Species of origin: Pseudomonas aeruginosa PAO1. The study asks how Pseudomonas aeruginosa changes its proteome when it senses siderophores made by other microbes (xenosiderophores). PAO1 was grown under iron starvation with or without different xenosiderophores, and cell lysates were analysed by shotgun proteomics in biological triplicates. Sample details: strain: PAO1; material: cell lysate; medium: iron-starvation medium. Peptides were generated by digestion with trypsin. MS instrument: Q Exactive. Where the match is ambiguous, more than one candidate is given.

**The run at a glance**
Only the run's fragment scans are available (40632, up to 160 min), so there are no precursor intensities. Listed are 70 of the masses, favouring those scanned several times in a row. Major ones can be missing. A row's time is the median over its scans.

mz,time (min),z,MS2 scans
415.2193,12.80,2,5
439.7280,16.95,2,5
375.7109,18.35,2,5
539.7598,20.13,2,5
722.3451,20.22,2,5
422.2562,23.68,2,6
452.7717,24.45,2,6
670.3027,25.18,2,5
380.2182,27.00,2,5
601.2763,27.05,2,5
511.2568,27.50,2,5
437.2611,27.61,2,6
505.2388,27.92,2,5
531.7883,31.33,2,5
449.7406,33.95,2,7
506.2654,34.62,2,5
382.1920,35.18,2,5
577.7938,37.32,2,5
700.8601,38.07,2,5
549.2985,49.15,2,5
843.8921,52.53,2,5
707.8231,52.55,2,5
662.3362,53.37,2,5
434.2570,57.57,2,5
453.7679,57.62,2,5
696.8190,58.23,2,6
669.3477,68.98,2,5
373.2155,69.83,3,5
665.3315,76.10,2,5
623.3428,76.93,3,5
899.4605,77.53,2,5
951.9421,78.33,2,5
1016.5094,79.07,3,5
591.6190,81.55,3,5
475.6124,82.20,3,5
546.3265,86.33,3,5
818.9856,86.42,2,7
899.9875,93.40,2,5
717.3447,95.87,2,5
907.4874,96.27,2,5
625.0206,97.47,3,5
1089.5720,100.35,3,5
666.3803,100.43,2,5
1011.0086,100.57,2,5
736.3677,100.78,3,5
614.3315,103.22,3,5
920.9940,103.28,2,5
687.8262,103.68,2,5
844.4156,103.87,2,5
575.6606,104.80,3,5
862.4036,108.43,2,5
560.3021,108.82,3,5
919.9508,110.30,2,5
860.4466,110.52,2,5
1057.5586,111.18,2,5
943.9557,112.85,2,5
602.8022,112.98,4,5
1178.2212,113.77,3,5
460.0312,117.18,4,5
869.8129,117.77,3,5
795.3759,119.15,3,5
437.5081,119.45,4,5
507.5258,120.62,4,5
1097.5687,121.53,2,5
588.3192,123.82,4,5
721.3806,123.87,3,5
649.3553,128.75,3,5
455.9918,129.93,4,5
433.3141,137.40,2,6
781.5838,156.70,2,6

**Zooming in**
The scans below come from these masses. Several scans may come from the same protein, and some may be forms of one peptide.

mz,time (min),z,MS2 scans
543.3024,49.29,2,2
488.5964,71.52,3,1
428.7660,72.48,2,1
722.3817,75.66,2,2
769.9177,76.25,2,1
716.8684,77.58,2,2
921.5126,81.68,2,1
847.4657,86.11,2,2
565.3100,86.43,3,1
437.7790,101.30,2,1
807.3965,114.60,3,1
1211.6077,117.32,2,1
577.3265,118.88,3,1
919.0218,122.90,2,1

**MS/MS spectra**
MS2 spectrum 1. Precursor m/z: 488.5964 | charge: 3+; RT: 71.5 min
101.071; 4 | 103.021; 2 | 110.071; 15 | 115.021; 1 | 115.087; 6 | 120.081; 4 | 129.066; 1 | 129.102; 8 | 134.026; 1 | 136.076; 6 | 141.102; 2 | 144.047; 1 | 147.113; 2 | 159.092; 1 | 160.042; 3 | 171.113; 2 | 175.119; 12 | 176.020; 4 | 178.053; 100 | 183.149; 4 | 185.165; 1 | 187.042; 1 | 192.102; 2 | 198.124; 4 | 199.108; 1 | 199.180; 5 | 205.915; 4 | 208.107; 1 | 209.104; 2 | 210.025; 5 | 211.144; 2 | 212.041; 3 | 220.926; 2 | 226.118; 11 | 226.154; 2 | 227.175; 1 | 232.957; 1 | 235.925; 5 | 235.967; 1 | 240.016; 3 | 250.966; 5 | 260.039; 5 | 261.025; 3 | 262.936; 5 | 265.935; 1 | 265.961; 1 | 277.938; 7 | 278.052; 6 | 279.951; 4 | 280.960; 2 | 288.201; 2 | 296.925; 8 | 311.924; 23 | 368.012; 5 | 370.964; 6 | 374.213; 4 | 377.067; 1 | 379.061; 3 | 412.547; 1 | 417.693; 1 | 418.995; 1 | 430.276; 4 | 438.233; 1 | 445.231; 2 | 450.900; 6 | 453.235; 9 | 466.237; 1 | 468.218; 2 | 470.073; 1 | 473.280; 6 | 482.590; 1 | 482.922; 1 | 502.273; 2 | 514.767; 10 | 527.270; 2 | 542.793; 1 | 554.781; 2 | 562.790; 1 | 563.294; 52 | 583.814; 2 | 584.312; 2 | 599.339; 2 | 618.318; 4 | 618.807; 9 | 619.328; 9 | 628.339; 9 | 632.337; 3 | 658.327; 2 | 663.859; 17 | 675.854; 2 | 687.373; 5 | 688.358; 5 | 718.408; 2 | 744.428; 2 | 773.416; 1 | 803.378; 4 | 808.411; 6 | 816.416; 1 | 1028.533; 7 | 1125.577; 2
Sequences that fit: {"LPQPPKDWQAQR": "99%"}
Protein: Alpha-2-macroglobulin homolog (PA4489, Q9HVT2)
Matched peaks:
ion	m/z
Q immonium	101.071
W immonium	159.092
y1	175.119
a2	183.149
b2	211.144
y3	374.213
internal-PPKD	438.233
y11+++	450.900
y7++	466.237
precursor-H2O+++	482.590
precursor-NH3+++	482.922
y4	502.273
y8++	514.767
y9-NH3++	554.781
y9++	563.294
y10-H2O++	618.318
y10-NH3++	618.807
y11++	675.854
y5	688.358
y6	803.378
y8	1028.533
y9	1125.577

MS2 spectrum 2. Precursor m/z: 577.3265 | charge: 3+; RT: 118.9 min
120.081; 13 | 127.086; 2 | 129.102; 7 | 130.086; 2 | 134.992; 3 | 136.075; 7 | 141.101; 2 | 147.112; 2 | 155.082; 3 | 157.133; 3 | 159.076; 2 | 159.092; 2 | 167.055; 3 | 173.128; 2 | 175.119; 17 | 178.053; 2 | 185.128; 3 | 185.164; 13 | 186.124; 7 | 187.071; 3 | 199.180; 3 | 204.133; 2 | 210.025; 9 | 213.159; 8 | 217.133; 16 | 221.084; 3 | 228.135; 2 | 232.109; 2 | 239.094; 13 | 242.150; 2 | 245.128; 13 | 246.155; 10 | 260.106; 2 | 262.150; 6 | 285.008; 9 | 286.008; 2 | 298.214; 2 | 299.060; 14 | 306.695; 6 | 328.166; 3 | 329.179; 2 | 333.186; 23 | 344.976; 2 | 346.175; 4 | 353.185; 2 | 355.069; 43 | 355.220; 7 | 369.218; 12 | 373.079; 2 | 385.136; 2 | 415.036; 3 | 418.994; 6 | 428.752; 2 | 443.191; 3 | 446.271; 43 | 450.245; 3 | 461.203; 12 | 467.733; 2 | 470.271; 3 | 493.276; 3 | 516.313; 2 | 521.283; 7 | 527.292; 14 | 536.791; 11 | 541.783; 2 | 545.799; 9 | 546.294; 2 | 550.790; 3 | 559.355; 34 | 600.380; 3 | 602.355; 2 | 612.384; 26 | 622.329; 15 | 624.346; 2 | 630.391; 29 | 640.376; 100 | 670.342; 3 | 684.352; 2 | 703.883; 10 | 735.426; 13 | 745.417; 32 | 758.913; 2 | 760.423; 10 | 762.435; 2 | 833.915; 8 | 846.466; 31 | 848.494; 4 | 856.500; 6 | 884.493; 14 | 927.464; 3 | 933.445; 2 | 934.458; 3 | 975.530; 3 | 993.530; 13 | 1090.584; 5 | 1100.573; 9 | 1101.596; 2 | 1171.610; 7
Sequences that fit: {"LREAGLPFTDALLASR": "99%"}
Protein: Alpha-2-macroglobulin homolog (PA4489, Q9HVT2)
Matched peaks:
ion	m/z
F immonium	120.081
b2-NH3++	127.086
internal-AL-CO	157.133
internal-AS	159.076
y1	175.119
internal-AL	185.128
internal-DA	187.071
internal-PF-CO	217.133
internal-AGL	242.150
internal-PF	245.128
y2	262.150
internal-ALL	298.214
y6-H2O++	306.695
internal-PFT-H2O	328.166
y3	333.186
internal-PFT	346.175
b7++	369.218
y4	446.271
internal-PFTD	461.203
b4	470.271
b9++	493.276
b5	527.292
y10-H2O++	536.791
b10-H2O++	541.783
y10++	545.799
b10++	550.790
y5	559.355
y6-H2O	612.384
y6	630.391
b6	640.376
y7	745.417
y8	846.466
a8	856.500
b8	884.493
y9-H2O	975.530
y9	993.530
y10	1090.584
b10	1100.573
b11	1171.610
Probable co-eluting peptide: VISVGPDDTLLTAFQR/3 at m/z 577.98, with b2 213.159, y3 450.245, y4 521.283, y5 622.329, y7 848.494

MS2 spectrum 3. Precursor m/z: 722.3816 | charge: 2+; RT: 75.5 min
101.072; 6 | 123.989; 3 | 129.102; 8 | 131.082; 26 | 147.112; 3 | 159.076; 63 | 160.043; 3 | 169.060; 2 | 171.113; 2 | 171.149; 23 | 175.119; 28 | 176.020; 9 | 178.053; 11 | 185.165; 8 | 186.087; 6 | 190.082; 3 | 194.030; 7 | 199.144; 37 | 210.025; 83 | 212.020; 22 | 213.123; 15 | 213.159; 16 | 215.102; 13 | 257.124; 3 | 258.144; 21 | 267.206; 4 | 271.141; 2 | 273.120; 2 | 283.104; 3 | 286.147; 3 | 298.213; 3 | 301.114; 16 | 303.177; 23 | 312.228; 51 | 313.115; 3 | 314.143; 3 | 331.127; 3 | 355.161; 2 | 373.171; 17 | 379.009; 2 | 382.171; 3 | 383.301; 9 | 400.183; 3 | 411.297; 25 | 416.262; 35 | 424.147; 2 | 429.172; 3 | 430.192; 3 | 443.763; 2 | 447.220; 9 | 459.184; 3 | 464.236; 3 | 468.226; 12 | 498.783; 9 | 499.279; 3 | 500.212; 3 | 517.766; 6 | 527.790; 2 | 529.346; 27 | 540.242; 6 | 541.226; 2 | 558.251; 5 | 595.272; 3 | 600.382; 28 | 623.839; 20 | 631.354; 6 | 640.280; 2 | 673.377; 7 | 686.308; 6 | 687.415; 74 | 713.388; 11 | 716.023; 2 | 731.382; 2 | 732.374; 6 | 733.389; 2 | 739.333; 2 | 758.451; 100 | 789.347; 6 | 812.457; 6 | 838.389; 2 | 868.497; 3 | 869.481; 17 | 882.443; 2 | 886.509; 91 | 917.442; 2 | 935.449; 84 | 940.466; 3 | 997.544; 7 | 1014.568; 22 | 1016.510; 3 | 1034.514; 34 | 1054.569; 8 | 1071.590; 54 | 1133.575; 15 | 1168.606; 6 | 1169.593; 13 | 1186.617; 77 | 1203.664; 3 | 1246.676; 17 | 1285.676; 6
Sequences that fit: {"SAVDGQQASALLQR": "99%"}
Protein: Alpha-2-macroglobulin homolog (PA4489, Q9HVT2)
Matched peaks:
ion	m/z
Q immonium	101.072
a2	131.082
b2	159.076
internal-AV	171.113
y1	175.119
internal-GQ	186.087
internal-VD	215.102
internal-QQ	257.124
b3	258.144
internal-ALL	298.213
internal-DGQ	301.114
y2	303.177
internal-GQQ	314.143
b4-H2O	355.161
b4	373.171
internal-VDGQ	400.183
y3	416.262
internal-DGQQ	429.172
b5	430.192
y8++	443.763
y9-H2O++	498.783
y9-NH3++	499.279
y10-NH3++	527.790
y4	529.346
b6-H2O	540.242
b6-NH3	541.226
b6	558.251
y5	600.382
b7	686.308
y6	687.415
b8-H2O	739.333
y7	758.451
y8-H2O	868.497
y8-NH3	869.481
y8	886.509
y9-NH3	997.544
y9	1014.568
y10-NH3	1054.569
y10	1071.590
y11-H2O	1168.606
y11-NH3	1169.593
y11	1186.617
y12	1285.676
Probable co-eluting peptide: VVLVVPDKMSTEK/2 at m/z 722.91, with y1 147.112, b2 199.144, b3 312.228, b4 411.297, y4 464.236, y5 595.272, y8 935.449, y9 1034.514, y11 1246.676

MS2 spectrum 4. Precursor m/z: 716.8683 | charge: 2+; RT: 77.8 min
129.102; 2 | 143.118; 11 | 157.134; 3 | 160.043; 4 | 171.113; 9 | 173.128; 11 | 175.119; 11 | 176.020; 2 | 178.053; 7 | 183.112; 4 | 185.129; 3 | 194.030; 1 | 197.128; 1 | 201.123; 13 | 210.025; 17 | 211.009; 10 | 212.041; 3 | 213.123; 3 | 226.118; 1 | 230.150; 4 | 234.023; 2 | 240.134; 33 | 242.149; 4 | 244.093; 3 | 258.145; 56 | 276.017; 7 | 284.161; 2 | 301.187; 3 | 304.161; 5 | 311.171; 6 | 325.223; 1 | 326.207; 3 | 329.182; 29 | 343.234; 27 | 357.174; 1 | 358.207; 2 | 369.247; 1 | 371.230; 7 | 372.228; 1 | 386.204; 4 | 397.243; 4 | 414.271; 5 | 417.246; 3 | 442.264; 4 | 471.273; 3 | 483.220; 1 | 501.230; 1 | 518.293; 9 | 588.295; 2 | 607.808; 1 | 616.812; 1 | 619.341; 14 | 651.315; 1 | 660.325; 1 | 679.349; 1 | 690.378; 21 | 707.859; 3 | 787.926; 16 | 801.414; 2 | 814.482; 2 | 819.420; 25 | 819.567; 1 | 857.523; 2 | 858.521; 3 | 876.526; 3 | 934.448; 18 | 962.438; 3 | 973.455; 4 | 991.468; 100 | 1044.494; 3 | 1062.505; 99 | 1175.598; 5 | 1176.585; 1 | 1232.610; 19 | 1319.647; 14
Sequences that fit: {"ISGLAGDEATTLER": "99%"}
Protein: Alpha-2-macroglobulin homolog (PA4489, Q9HVT2)
Matched peaks:
ion	m/z
internal-GL-CO	143.118
internal-LA-CO	157.134
internal-GL	171.113
a2	173.128
y1	175.119
b2-H2O	183.112
internal-LA	185.129
b2	201.123
a3	230.150
b3-H2O	240.134
internal-GLA	242.149
internal-AGD	244.093
b3	258.145
y2	304.161
internal-SGLA	329.182
a4	343.234
internal-LAGD	357.174
b4	371.230
a5	414.271
y3	417.246
b5	442.264
y4	518.293
y11++	588.295
y12-H2O++	607.808
y12++	616.812
y5	619.341
y13-H2O++	651.315
y13++	660.325
y6	690.378
precursor-H2O++	707.859
y7-H2O	801.414
y7	819.420
y8	934.448
y9-H2O	973.455
y9	991.468
y10-H2O	1044.494
y10	1062.505
y11	1175.598
y12	1232.610
y13	1319.647

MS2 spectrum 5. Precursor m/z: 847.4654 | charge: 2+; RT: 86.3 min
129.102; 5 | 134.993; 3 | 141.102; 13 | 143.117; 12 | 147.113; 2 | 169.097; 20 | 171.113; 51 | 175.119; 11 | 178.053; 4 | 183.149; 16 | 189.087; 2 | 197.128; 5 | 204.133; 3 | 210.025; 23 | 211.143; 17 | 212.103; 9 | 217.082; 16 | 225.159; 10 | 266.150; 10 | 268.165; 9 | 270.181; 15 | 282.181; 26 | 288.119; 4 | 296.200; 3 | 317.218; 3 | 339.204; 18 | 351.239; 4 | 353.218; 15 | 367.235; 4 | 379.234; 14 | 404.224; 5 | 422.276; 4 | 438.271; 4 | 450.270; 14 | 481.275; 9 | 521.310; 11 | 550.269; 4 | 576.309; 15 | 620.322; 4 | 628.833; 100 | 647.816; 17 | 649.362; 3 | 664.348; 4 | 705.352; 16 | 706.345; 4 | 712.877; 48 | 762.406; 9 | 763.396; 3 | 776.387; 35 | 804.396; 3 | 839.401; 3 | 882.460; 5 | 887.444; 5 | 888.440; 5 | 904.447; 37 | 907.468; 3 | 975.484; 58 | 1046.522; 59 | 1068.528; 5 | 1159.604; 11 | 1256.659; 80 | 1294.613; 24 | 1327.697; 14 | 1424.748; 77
Sequences that fit: {"VAVPAPLAAQAETATQR": "99%"}
Protein: Alpha-2-macroglobulin homolog (PA4489, Q9HVT2)
Matched peaks:
ion	m/z
internal-PA-CO	141.102
a2	143.117
internal-PA	169.097
b2	171.113
y1	175.119
internal-PL-CO	183.149
internal-VP	197.128
internal-PL	211.143
internal-PAP	266.150
internal-AVP	268.165
b3	270.181
internal-APL	282.181
internal-AVPA	339.204
internal-APLA	353.218
b4	367.235
internal-PAPL	379.234
y3	404.224
b5	438.271
internal-PAPLA	450.270
internal-PLAAQ	481.275
internal-PAPLAA	521.310
y5	576.309
y12-NH3++	620.322
y12++	628.833
y13++	664.348
y6	705.352
y14++	712.877
y15++	762.406
y7	776.387
y8	904.447
y9	975.484
y10	1046.522
y11	1159.604
y12	1256.659
y13	1327.697
y14	1424.748
Probable co-eluting peptide: SEANPEDADSYSLLGK/2 at m/z 848.39, with y1 147.113, y2 204.133, b2 217.082, b3 288.119, y3 317.218, y8 882.460, y12 1294.613

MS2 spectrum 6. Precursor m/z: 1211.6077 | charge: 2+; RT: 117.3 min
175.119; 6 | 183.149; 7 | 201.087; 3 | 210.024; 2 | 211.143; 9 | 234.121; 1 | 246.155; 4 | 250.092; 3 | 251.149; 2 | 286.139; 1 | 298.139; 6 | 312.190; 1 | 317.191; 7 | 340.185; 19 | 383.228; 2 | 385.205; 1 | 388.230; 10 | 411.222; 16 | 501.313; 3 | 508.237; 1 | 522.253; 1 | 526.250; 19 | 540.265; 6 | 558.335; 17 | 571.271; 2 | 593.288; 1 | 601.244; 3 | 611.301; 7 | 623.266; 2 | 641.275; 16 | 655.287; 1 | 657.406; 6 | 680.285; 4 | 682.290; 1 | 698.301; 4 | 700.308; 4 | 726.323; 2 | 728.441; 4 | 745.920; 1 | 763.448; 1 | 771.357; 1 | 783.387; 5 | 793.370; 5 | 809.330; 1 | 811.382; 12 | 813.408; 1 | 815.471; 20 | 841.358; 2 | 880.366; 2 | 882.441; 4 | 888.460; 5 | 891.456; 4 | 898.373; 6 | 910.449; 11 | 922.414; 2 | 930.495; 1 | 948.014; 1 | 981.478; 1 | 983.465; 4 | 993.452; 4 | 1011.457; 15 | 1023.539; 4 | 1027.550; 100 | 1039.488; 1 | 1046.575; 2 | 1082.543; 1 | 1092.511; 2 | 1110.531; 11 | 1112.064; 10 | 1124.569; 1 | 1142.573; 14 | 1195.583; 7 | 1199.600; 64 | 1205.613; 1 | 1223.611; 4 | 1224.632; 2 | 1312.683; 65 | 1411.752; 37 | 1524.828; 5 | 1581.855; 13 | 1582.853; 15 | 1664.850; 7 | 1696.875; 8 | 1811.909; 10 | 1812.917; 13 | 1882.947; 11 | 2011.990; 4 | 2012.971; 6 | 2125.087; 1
Sequences that fit: {"AEPLEADDGLVLGDPDSAVGLAAAR": "99%"}
Protein: Alpha-2-macroglobulin homolog (PA4489, Q9HVT2)
Matched peaks:
ion	m/z
y1	175.119
internal-PL-CO	183.149
b2	201.087
internal-PL	211.143
y2	246.155
internal-DGL	286.139
b3	298.139
y3	317.191
internal-EPL	340.185
a4	383.228
internal-DGLV	385.205
y4	388.230
b4	411.222
y5	501.313
b5-H2O	522.253
internal-PLEAD	526.250
b5	540.265
y6	558.335
b6-H2O	593.288
b6	611.301
internal-PLEADD	641.275
y7	657.406
b7	726.323
y8	728.441
y9	815.471
b8	841.358
b9-H2O	880.366
b9	898.373
y10	930.495
a10	983.465
b10-H2O	993.452
b10	1011.457
y11	1027.550
b11-H2O	1092.511
b11	1110.531
y12-H2O	1124.569
y12	1142.573
y13	1199.600
b12-H2O	1205.613
b12	1223.611
y14	1312.683
y15	1411.752
y16	1524.828
y17	1581.855
y17 iso1	1582.853
y18	1696.875
y19	1811.909
y19 iso1	1812.917
y20	1882.947
y21	2011.990
y22	2125.087

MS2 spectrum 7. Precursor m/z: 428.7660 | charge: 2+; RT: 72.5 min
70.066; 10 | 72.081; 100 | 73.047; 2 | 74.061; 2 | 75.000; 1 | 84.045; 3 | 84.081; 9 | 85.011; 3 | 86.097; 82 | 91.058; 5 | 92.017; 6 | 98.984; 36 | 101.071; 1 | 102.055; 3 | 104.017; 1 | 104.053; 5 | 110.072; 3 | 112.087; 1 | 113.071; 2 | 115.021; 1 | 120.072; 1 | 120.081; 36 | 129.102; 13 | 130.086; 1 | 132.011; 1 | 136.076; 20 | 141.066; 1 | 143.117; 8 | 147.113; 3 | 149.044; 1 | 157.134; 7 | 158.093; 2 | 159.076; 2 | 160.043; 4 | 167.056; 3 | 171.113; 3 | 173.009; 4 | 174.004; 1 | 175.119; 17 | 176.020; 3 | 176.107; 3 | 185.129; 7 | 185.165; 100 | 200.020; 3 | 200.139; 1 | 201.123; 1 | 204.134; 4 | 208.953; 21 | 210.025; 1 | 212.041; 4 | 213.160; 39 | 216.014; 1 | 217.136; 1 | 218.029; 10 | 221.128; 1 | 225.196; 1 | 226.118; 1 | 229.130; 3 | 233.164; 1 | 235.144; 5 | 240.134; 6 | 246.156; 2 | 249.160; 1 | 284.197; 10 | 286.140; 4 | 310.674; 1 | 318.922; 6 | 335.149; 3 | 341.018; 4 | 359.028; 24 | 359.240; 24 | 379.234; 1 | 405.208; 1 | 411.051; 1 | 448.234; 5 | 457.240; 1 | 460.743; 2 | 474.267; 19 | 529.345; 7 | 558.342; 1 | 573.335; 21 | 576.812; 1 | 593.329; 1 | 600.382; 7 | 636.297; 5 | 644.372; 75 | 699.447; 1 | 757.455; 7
Sequences that fit: {"VLAVDLAR": "99%"}
Protein: Alpha-2-macroglobulin homolog (PA4489, Q9HVT2)
Matched peaks:
ion	m/z
V immonium	72.081
L/I immonium	86.097
R-NH3 immonium	112.087
internal-AV-CO	143.117
internal-LA-CO	157.134
y1-NH3	158.093
internal-AV	171.113
y1	175.119
internal-LA	185.129
a2	185.165
b2	213.160
y2-NH3	229.130
y2	246.156
b3	284.197
internal-AVD	286.140
y3	359.240
y7++	379.234
y4-NH3	457.240
y4	474.267
y5	573.335
y6	644.372
y7	757.455

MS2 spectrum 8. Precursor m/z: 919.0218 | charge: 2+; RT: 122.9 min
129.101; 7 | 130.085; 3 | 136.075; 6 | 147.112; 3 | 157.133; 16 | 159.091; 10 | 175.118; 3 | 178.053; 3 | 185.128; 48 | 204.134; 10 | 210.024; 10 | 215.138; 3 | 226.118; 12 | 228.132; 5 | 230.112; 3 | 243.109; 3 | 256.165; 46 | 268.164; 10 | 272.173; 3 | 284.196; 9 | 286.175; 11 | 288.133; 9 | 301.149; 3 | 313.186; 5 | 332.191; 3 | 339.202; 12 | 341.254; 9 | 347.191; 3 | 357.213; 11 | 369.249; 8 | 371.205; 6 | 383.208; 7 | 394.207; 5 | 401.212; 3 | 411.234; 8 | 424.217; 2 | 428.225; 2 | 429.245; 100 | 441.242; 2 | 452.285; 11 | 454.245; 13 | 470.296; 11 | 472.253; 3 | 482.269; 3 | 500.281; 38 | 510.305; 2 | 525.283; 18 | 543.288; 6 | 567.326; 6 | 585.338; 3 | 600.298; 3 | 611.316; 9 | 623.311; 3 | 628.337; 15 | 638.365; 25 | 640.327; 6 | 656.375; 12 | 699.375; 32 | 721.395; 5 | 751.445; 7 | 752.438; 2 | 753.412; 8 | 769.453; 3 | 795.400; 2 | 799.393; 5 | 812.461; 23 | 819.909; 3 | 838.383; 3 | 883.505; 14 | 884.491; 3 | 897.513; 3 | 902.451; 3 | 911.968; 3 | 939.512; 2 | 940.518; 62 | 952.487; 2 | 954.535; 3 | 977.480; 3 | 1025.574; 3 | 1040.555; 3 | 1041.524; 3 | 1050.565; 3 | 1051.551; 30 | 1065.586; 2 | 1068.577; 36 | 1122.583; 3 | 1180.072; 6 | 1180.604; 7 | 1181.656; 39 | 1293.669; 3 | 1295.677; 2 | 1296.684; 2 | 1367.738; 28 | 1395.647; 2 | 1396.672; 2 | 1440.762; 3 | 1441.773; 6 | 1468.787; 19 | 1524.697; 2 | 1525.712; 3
Sequences that fit: {"ALALTWLQGALAQAPQGK": "99%"}
Protein: Alpha-2-macroglobulin homolog (PA4489, Q9HVT2)
Matched peaks:
ion	m/z
y1-H2O	129.101
y1-NH3	130.085
y1	147.112
a2	157.133
W immonium	159.091
b2	185.128
y2	204.134
internal-LT	215.138
internal-PQ	226.118
b3	256.165
internal-ALT-H2O	268.164
internal-ALT	286.175
internal-TW	288.133
internal-LAQ	313.186
y3	332.191
a4	341.254
b4	369.249
y4-H2O	411.234
internal-WLQ	428.225
y4	429.245
b5-H2O	452.285
b5	470.296
internal-ALTW	472.253
y5	500.281
y6-NH3	611.316
y6	628.337
b6-H2O	638.365
b6	656.375
y7	699.375
b7-H2O	751.445
b7	769.453
y8	812.461
y9	883.505
b8	897.513
y10	940.518
b9	954.535
b10	1025.574
y11-NH3	1051.551
y11	1068.577
y12	1181.656
y13	1367.738
y14	1468.787

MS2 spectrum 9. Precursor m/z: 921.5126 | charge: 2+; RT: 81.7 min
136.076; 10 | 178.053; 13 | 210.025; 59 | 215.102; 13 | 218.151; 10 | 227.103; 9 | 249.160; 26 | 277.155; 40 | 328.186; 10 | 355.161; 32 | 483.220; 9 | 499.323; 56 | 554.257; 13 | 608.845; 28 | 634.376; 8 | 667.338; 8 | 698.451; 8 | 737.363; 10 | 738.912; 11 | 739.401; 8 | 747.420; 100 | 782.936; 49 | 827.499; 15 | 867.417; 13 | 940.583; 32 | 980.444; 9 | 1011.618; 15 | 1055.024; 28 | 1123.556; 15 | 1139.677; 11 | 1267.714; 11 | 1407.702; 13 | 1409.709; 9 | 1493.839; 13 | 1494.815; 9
Sequences that fit: {"LYAPEQQALEAKPALAK with an M+1 precursor": "99%"}
Protein: Alpha-2-macroglobulin homolog (PA4489, Q9HVT2)
Matched peaks:
ion	m/z
Y immonium	136.076
y2	218.151
internal-PE	227.103
a2	249.160
b2	277.155
internal-PEQ	355.161
internal-PEQQ	483.220
y5	499.323
internal-PEQQA	554.257
y12++	634.376
internal-PEQQAL	667.338
y7	698.451
y14-NH3++	738.912
y14++	747.420
y15++	782.936
y8	827.499
y9	940.583
y10	1011.618
y11	1139.677
y14	1493.839

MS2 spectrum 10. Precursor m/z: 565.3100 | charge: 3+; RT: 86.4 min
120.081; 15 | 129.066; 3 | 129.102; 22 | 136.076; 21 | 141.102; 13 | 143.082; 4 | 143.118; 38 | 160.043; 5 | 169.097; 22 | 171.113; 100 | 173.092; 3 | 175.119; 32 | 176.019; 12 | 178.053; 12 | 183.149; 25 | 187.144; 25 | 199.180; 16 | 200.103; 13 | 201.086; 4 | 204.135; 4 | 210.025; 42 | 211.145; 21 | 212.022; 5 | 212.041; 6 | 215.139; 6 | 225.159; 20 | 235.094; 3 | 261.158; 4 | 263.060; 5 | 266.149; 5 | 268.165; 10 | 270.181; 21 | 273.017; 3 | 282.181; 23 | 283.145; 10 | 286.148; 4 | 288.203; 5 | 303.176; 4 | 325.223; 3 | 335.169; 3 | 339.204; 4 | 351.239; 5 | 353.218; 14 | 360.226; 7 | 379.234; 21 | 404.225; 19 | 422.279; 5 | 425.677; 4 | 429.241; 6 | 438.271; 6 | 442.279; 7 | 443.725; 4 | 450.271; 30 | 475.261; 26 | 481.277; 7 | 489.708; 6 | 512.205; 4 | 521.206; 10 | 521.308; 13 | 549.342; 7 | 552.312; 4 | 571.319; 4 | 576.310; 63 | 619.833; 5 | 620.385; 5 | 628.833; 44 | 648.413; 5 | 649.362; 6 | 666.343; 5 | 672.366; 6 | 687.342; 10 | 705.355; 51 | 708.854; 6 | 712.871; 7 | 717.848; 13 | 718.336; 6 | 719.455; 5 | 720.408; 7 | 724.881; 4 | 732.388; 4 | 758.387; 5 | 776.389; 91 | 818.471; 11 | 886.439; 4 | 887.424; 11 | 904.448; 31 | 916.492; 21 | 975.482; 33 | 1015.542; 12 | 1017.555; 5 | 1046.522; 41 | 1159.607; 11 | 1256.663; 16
The same neutral mass as scan 5, in a different charge state and at about the same time. Shared peaks include scan 5's y7, y8, y9, y10, y11, y12, y12++ and y14++.
Sequences that fit: {"VAVPAPLAAQAETATQR": "90%"}
Protein: Alpha-2-macroglobulin homolog (PA4489, Q9HVT2)
Matched peaks:
ion	m/z
internal-PA-CO	141.102
internal-AA	143.082
a2	143.118
internal-PA	169.097
b2	171.113
internal-TA	173.092
y1	175.119
internal-PL-CO	183.149
internal-AQ	200.103
internal-AE	201.086
internal-PL	211.145
internal-PAP	266.149
internal-AVP	268.165
b3	270.181
internal-APL	282.181
y2-NH3	286.148
y2	303.176
internal-AVPA	339.204
internal-APLA	353.218
internal-PAPL	379.234
y3	404.225
b5	438.271
y8-H2O++	443.725
internal-PAPLA	450.271
y4	475.261
internal-PLAAQ	481.277
internal-PAPLAA	521.308
internal-PLAAQA	552.312
y5	576.310
y12-H2O++	619.833
y12++	628.833
b7	648.413
y6-H2O	687.342
y6	705.355
y14++	712.871
y7	776.389
y8-H2O	886.439
y8-NH3	887.424
y8	904.448
y9	975.482
y10	1046.522
y11	1159.607
y12	1256.663

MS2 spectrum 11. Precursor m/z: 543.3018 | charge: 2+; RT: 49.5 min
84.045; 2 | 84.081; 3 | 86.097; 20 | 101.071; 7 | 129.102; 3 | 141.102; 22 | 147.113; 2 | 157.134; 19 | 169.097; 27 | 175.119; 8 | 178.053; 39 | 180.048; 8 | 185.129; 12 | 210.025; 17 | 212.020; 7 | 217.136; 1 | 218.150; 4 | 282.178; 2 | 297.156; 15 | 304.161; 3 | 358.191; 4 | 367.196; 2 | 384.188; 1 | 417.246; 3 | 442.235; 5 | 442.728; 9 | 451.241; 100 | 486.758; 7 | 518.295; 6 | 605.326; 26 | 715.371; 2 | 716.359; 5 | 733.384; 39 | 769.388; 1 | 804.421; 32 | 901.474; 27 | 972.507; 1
Sequences that fit: {"LAPAQSTLER": "99%"}
Protein: Alpha-2-macroglobulin homolog (PA4489, Q9HVT2)
Matched peaks:
ion	m/z
E-H2O immonium	84.045
L/I immonium	86.097
Q immonium	101.071
internal-AP-CO	141.102
a2	157.134
internal-AP	169.097
y1	175.119
b2	185.129
b3	282.178
internal-PAQ	297.156
y2	304.161
y6-H2O++	358.191
y6++	367.196
internal-PAQS	384.188
y3	417.246
y8-H2O++	442.235
y8-NH3++	442.728
y8++	451.241
y9++	486.758
y4	518.295
y5	605.326
y6-H2O	715.371
y6-NH3	716.359
y6	733.384
y7	804.421
y8	901.474
y9	972.507

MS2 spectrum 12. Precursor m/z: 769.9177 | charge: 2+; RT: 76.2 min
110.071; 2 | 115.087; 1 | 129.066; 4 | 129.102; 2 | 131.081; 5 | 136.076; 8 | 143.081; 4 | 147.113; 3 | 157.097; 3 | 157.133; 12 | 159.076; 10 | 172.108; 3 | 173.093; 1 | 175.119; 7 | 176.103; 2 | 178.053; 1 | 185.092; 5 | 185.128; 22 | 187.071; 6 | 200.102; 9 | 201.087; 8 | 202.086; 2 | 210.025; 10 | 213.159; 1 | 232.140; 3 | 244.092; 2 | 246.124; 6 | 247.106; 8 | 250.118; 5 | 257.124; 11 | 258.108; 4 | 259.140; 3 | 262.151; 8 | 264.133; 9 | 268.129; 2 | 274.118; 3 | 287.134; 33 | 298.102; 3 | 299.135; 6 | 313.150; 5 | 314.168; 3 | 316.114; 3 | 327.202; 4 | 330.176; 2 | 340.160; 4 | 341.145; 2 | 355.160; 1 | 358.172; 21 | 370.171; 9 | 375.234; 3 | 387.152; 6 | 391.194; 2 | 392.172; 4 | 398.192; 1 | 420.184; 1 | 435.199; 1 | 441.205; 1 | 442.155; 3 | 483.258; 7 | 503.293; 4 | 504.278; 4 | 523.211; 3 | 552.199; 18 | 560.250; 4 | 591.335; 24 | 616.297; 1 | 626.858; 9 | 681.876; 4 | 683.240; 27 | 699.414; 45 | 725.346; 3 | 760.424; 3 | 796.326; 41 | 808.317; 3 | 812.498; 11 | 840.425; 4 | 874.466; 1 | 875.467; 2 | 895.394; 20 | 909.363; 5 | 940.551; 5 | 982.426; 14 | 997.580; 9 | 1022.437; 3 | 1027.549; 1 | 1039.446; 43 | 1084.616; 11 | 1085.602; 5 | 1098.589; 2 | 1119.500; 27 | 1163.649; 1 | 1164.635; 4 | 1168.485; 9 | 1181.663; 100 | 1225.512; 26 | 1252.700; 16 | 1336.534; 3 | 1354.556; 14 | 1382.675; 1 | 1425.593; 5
Sequences that fit: {"SAQAPSGQLPVQISR": "99%"}
Protein: Alpha-2-macroglobulin homolog (PA4489, Q9HVT2)
Matched peaks:
ion	m/z
a2	131.081
internal-PS-CO	157.097
b2	159.076
internal-AQ-CO	172.108
y1	175.119
internal-PS	185.092
internal-AQ	200.102
a3	259.140
y2	262.151
b3	287.134
internal-APSG	313.150
a4	330.176
b4-H2O	340.160
b4-NH3	341.145
b4	358.172
internal-PSGQ	370.171
y3	375.234
internal-PSGQL	483.258
y4	503.293
y11++	591.335
y12++	626.858
y13-H2O++	681.876
y6	699.414
y7	812.498
b9	840.425
y8	940.551
y9	997.580
y10	1084.616
y11-H2O	1163.649
y11-NH3	1164.635
y11	1181.663
y12	1252.700
Probable co-eluting peptide: IAEGEGSVLMC[Carbamidomethyl]C[Carbamidomethyl]GR/2 at m/z 769.84, with b2 185.128, y2 232.140, b3 314.168, y3 392.172, y4 552.199, y5 683.240, y6 796.326, y7 895.394, y8 982.426, y9 1039.446, y10 1168.485, y11 1225.512, y12 1354.556, y13 1425.593

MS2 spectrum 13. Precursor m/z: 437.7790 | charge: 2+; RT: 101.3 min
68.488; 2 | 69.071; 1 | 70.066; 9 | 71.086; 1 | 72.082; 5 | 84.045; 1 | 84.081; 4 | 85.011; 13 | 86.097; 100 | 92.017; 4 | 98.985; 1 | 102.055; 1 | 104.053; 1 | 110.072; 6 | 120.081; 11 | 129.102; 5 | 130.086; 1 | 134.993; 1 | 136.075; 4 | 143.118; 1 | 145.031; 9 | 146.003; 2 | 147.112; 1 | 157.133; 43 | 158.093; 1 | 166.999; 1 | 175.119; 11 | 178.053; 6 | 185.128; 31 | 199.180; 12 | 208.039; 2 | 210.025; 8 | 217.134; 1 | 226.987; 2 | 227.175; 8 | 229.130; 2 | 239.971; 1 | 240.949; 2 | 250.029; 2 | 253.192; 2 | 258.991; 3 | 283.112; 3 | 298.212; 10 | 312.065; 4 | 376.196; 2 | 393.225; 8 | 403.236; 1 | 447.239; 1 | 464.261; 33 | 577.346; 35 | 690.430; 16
Sequences that fit: {"ALILAFAR": "98%"}
Protein: Alpha-2-macroglobulin homolog (PA4489, Q9HVT2)
Matched peaks:
ion	m/z
L/I immonium	86.097
F immonium	120.081
a2	157.133
y1-NH3	158.093
y1	175.119
b2	185.128
internal-LI-CO	199.180
internal-LI	227.175
y2-NH3	229.130
b3	298.212
y3-NH3	376.196
y3	393.225
internal-LAFA	403.236
y4-NH3	447.239
y4	464.261
y5	577.346
y6	690.430

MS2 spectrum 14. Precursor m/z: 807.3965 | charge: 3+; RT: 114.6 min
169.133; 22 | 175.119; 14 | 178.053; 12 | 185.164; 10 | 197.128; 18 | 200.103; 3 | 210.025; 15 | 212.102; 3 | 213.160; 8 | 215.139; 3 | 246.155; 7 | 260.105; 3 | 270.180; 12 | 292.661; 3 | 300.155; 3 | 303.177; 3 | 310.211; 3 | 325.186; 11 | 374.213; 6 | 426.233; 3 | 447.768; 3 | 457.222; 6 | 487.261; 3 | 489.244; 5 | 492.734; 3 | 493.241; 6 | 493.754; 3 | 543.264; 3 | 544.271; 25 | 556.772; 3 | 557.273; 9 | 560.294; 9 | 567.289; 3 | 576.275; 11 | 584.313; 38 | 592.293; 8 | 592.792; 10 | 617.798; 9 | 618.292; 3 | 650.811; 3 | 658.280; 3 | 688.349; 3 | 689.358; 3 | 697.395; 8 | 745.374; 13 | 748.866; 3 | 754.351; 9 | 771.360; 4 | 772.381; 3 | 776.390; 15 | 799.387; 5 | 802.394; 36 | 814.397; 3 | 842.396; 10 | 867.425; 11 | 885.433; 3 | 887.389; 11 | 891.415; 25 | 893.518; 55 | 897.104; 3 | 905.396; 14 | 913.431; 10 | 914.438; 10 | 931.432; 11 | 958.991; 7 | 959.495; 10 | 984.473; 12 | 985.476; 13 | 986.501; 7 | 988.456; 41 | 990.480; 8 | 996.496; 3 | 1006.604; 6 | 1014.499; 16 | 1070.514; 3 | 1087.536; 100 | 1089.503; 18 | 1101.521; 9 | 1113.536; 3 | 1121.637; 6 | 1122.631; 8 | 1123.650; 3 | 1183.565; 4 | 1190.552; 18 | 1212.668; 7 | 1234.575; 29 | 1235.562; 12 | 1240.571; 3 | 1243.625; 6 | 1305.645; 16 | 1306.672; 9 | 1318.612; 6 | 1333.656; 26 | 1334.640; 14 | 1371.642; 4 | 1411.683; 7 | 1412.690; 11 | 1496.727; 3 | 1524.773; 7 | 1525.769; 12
Sequences that fit: {"ARNEPGELFYGVPVDSLSGEQR": "99%"}
Protein: Alpha-2-macroglobulin homolog (PA4489, Q9HVT2)
Matched peaks:
ion	m/z
y1	175.119
internal-GEL	300.155
y2	303.177
y4	489.244
y10++	544.271
y5	576.275
b11++	617.798
y6	689.358
b7	754.351
y7	776.390
b15-NH3++	814.397
b8	867.425
y8	891.415
b17-NH3++	914.438
a9	986.501
y9	990.480
b9-H2O	996.496
b9	1014.499
y10-NH3	1070.514
y10	1087.536
b11	1234.575
y12	1243.625
b12	1333.656
b13-H2O	1412.690
Probable co-eluting peptide: VLGMGC[Carbamidomethyl]WTPVQTTGEGGQWQAR/3 at m/z 807.05, with b2 213.160, y2 246.155, b3 270.180, y3 374.213, y4 560.294, y5 688.349, y6 745.374, y7 802.394, b8 905.396, y8 931.432, y9 988.456, y10 1089.503, b10 1101.521, y11 1190.552, y12 1318.612

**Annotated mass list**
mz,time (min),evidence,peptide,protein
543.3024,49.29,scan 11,LAPAQSTLER,PA4489
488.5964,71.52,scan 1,LPQPPKDWQAQR,PA4489
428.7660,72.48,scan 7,VLAVDLAR,PA4489
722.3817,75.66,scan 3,SAVDGQQASALLQR,PA4489
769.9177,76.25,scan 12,SAQAPSGQLPVQISR,PA4489
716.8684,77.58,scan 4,ISGLAGDEATTLER,PA4489
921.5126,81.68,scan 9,LYAPEQQALEAKPALAK with an M+1 precursor,PA4489
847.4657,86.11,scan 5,VAVPAPLAAQAETATQR,PA4489
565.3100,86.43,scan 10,VAVPAPLAAQAETATQR,PA4489
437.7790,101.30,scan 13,ALILAFAR,PA4489
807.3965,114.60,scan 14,ARNEPGELFYGVPVDSLSGEQR,PA4489
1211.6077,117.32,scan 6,AEPLEADDGLVLGDPDSAVGLAAAR,PA4489
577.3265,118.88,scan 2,LREAGLPFTDALLASR,PA4489
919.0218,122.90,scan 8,ALALTWLQGALAQAPQGK,PA4489

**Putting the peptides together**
- Scans 1, 2, 3, 4, 5, 6, 7, 8, 9, 10, 11, 12, 13 and 14: 13 peptides of Alpha-2-macroglobulin homolog (PA4489, Q9HVT2). These scans cover residues 1163-1170, 1197-1229, 1233-1319, 1356-1370, 1438-1473 and 1496-1512 of its 1516 residues.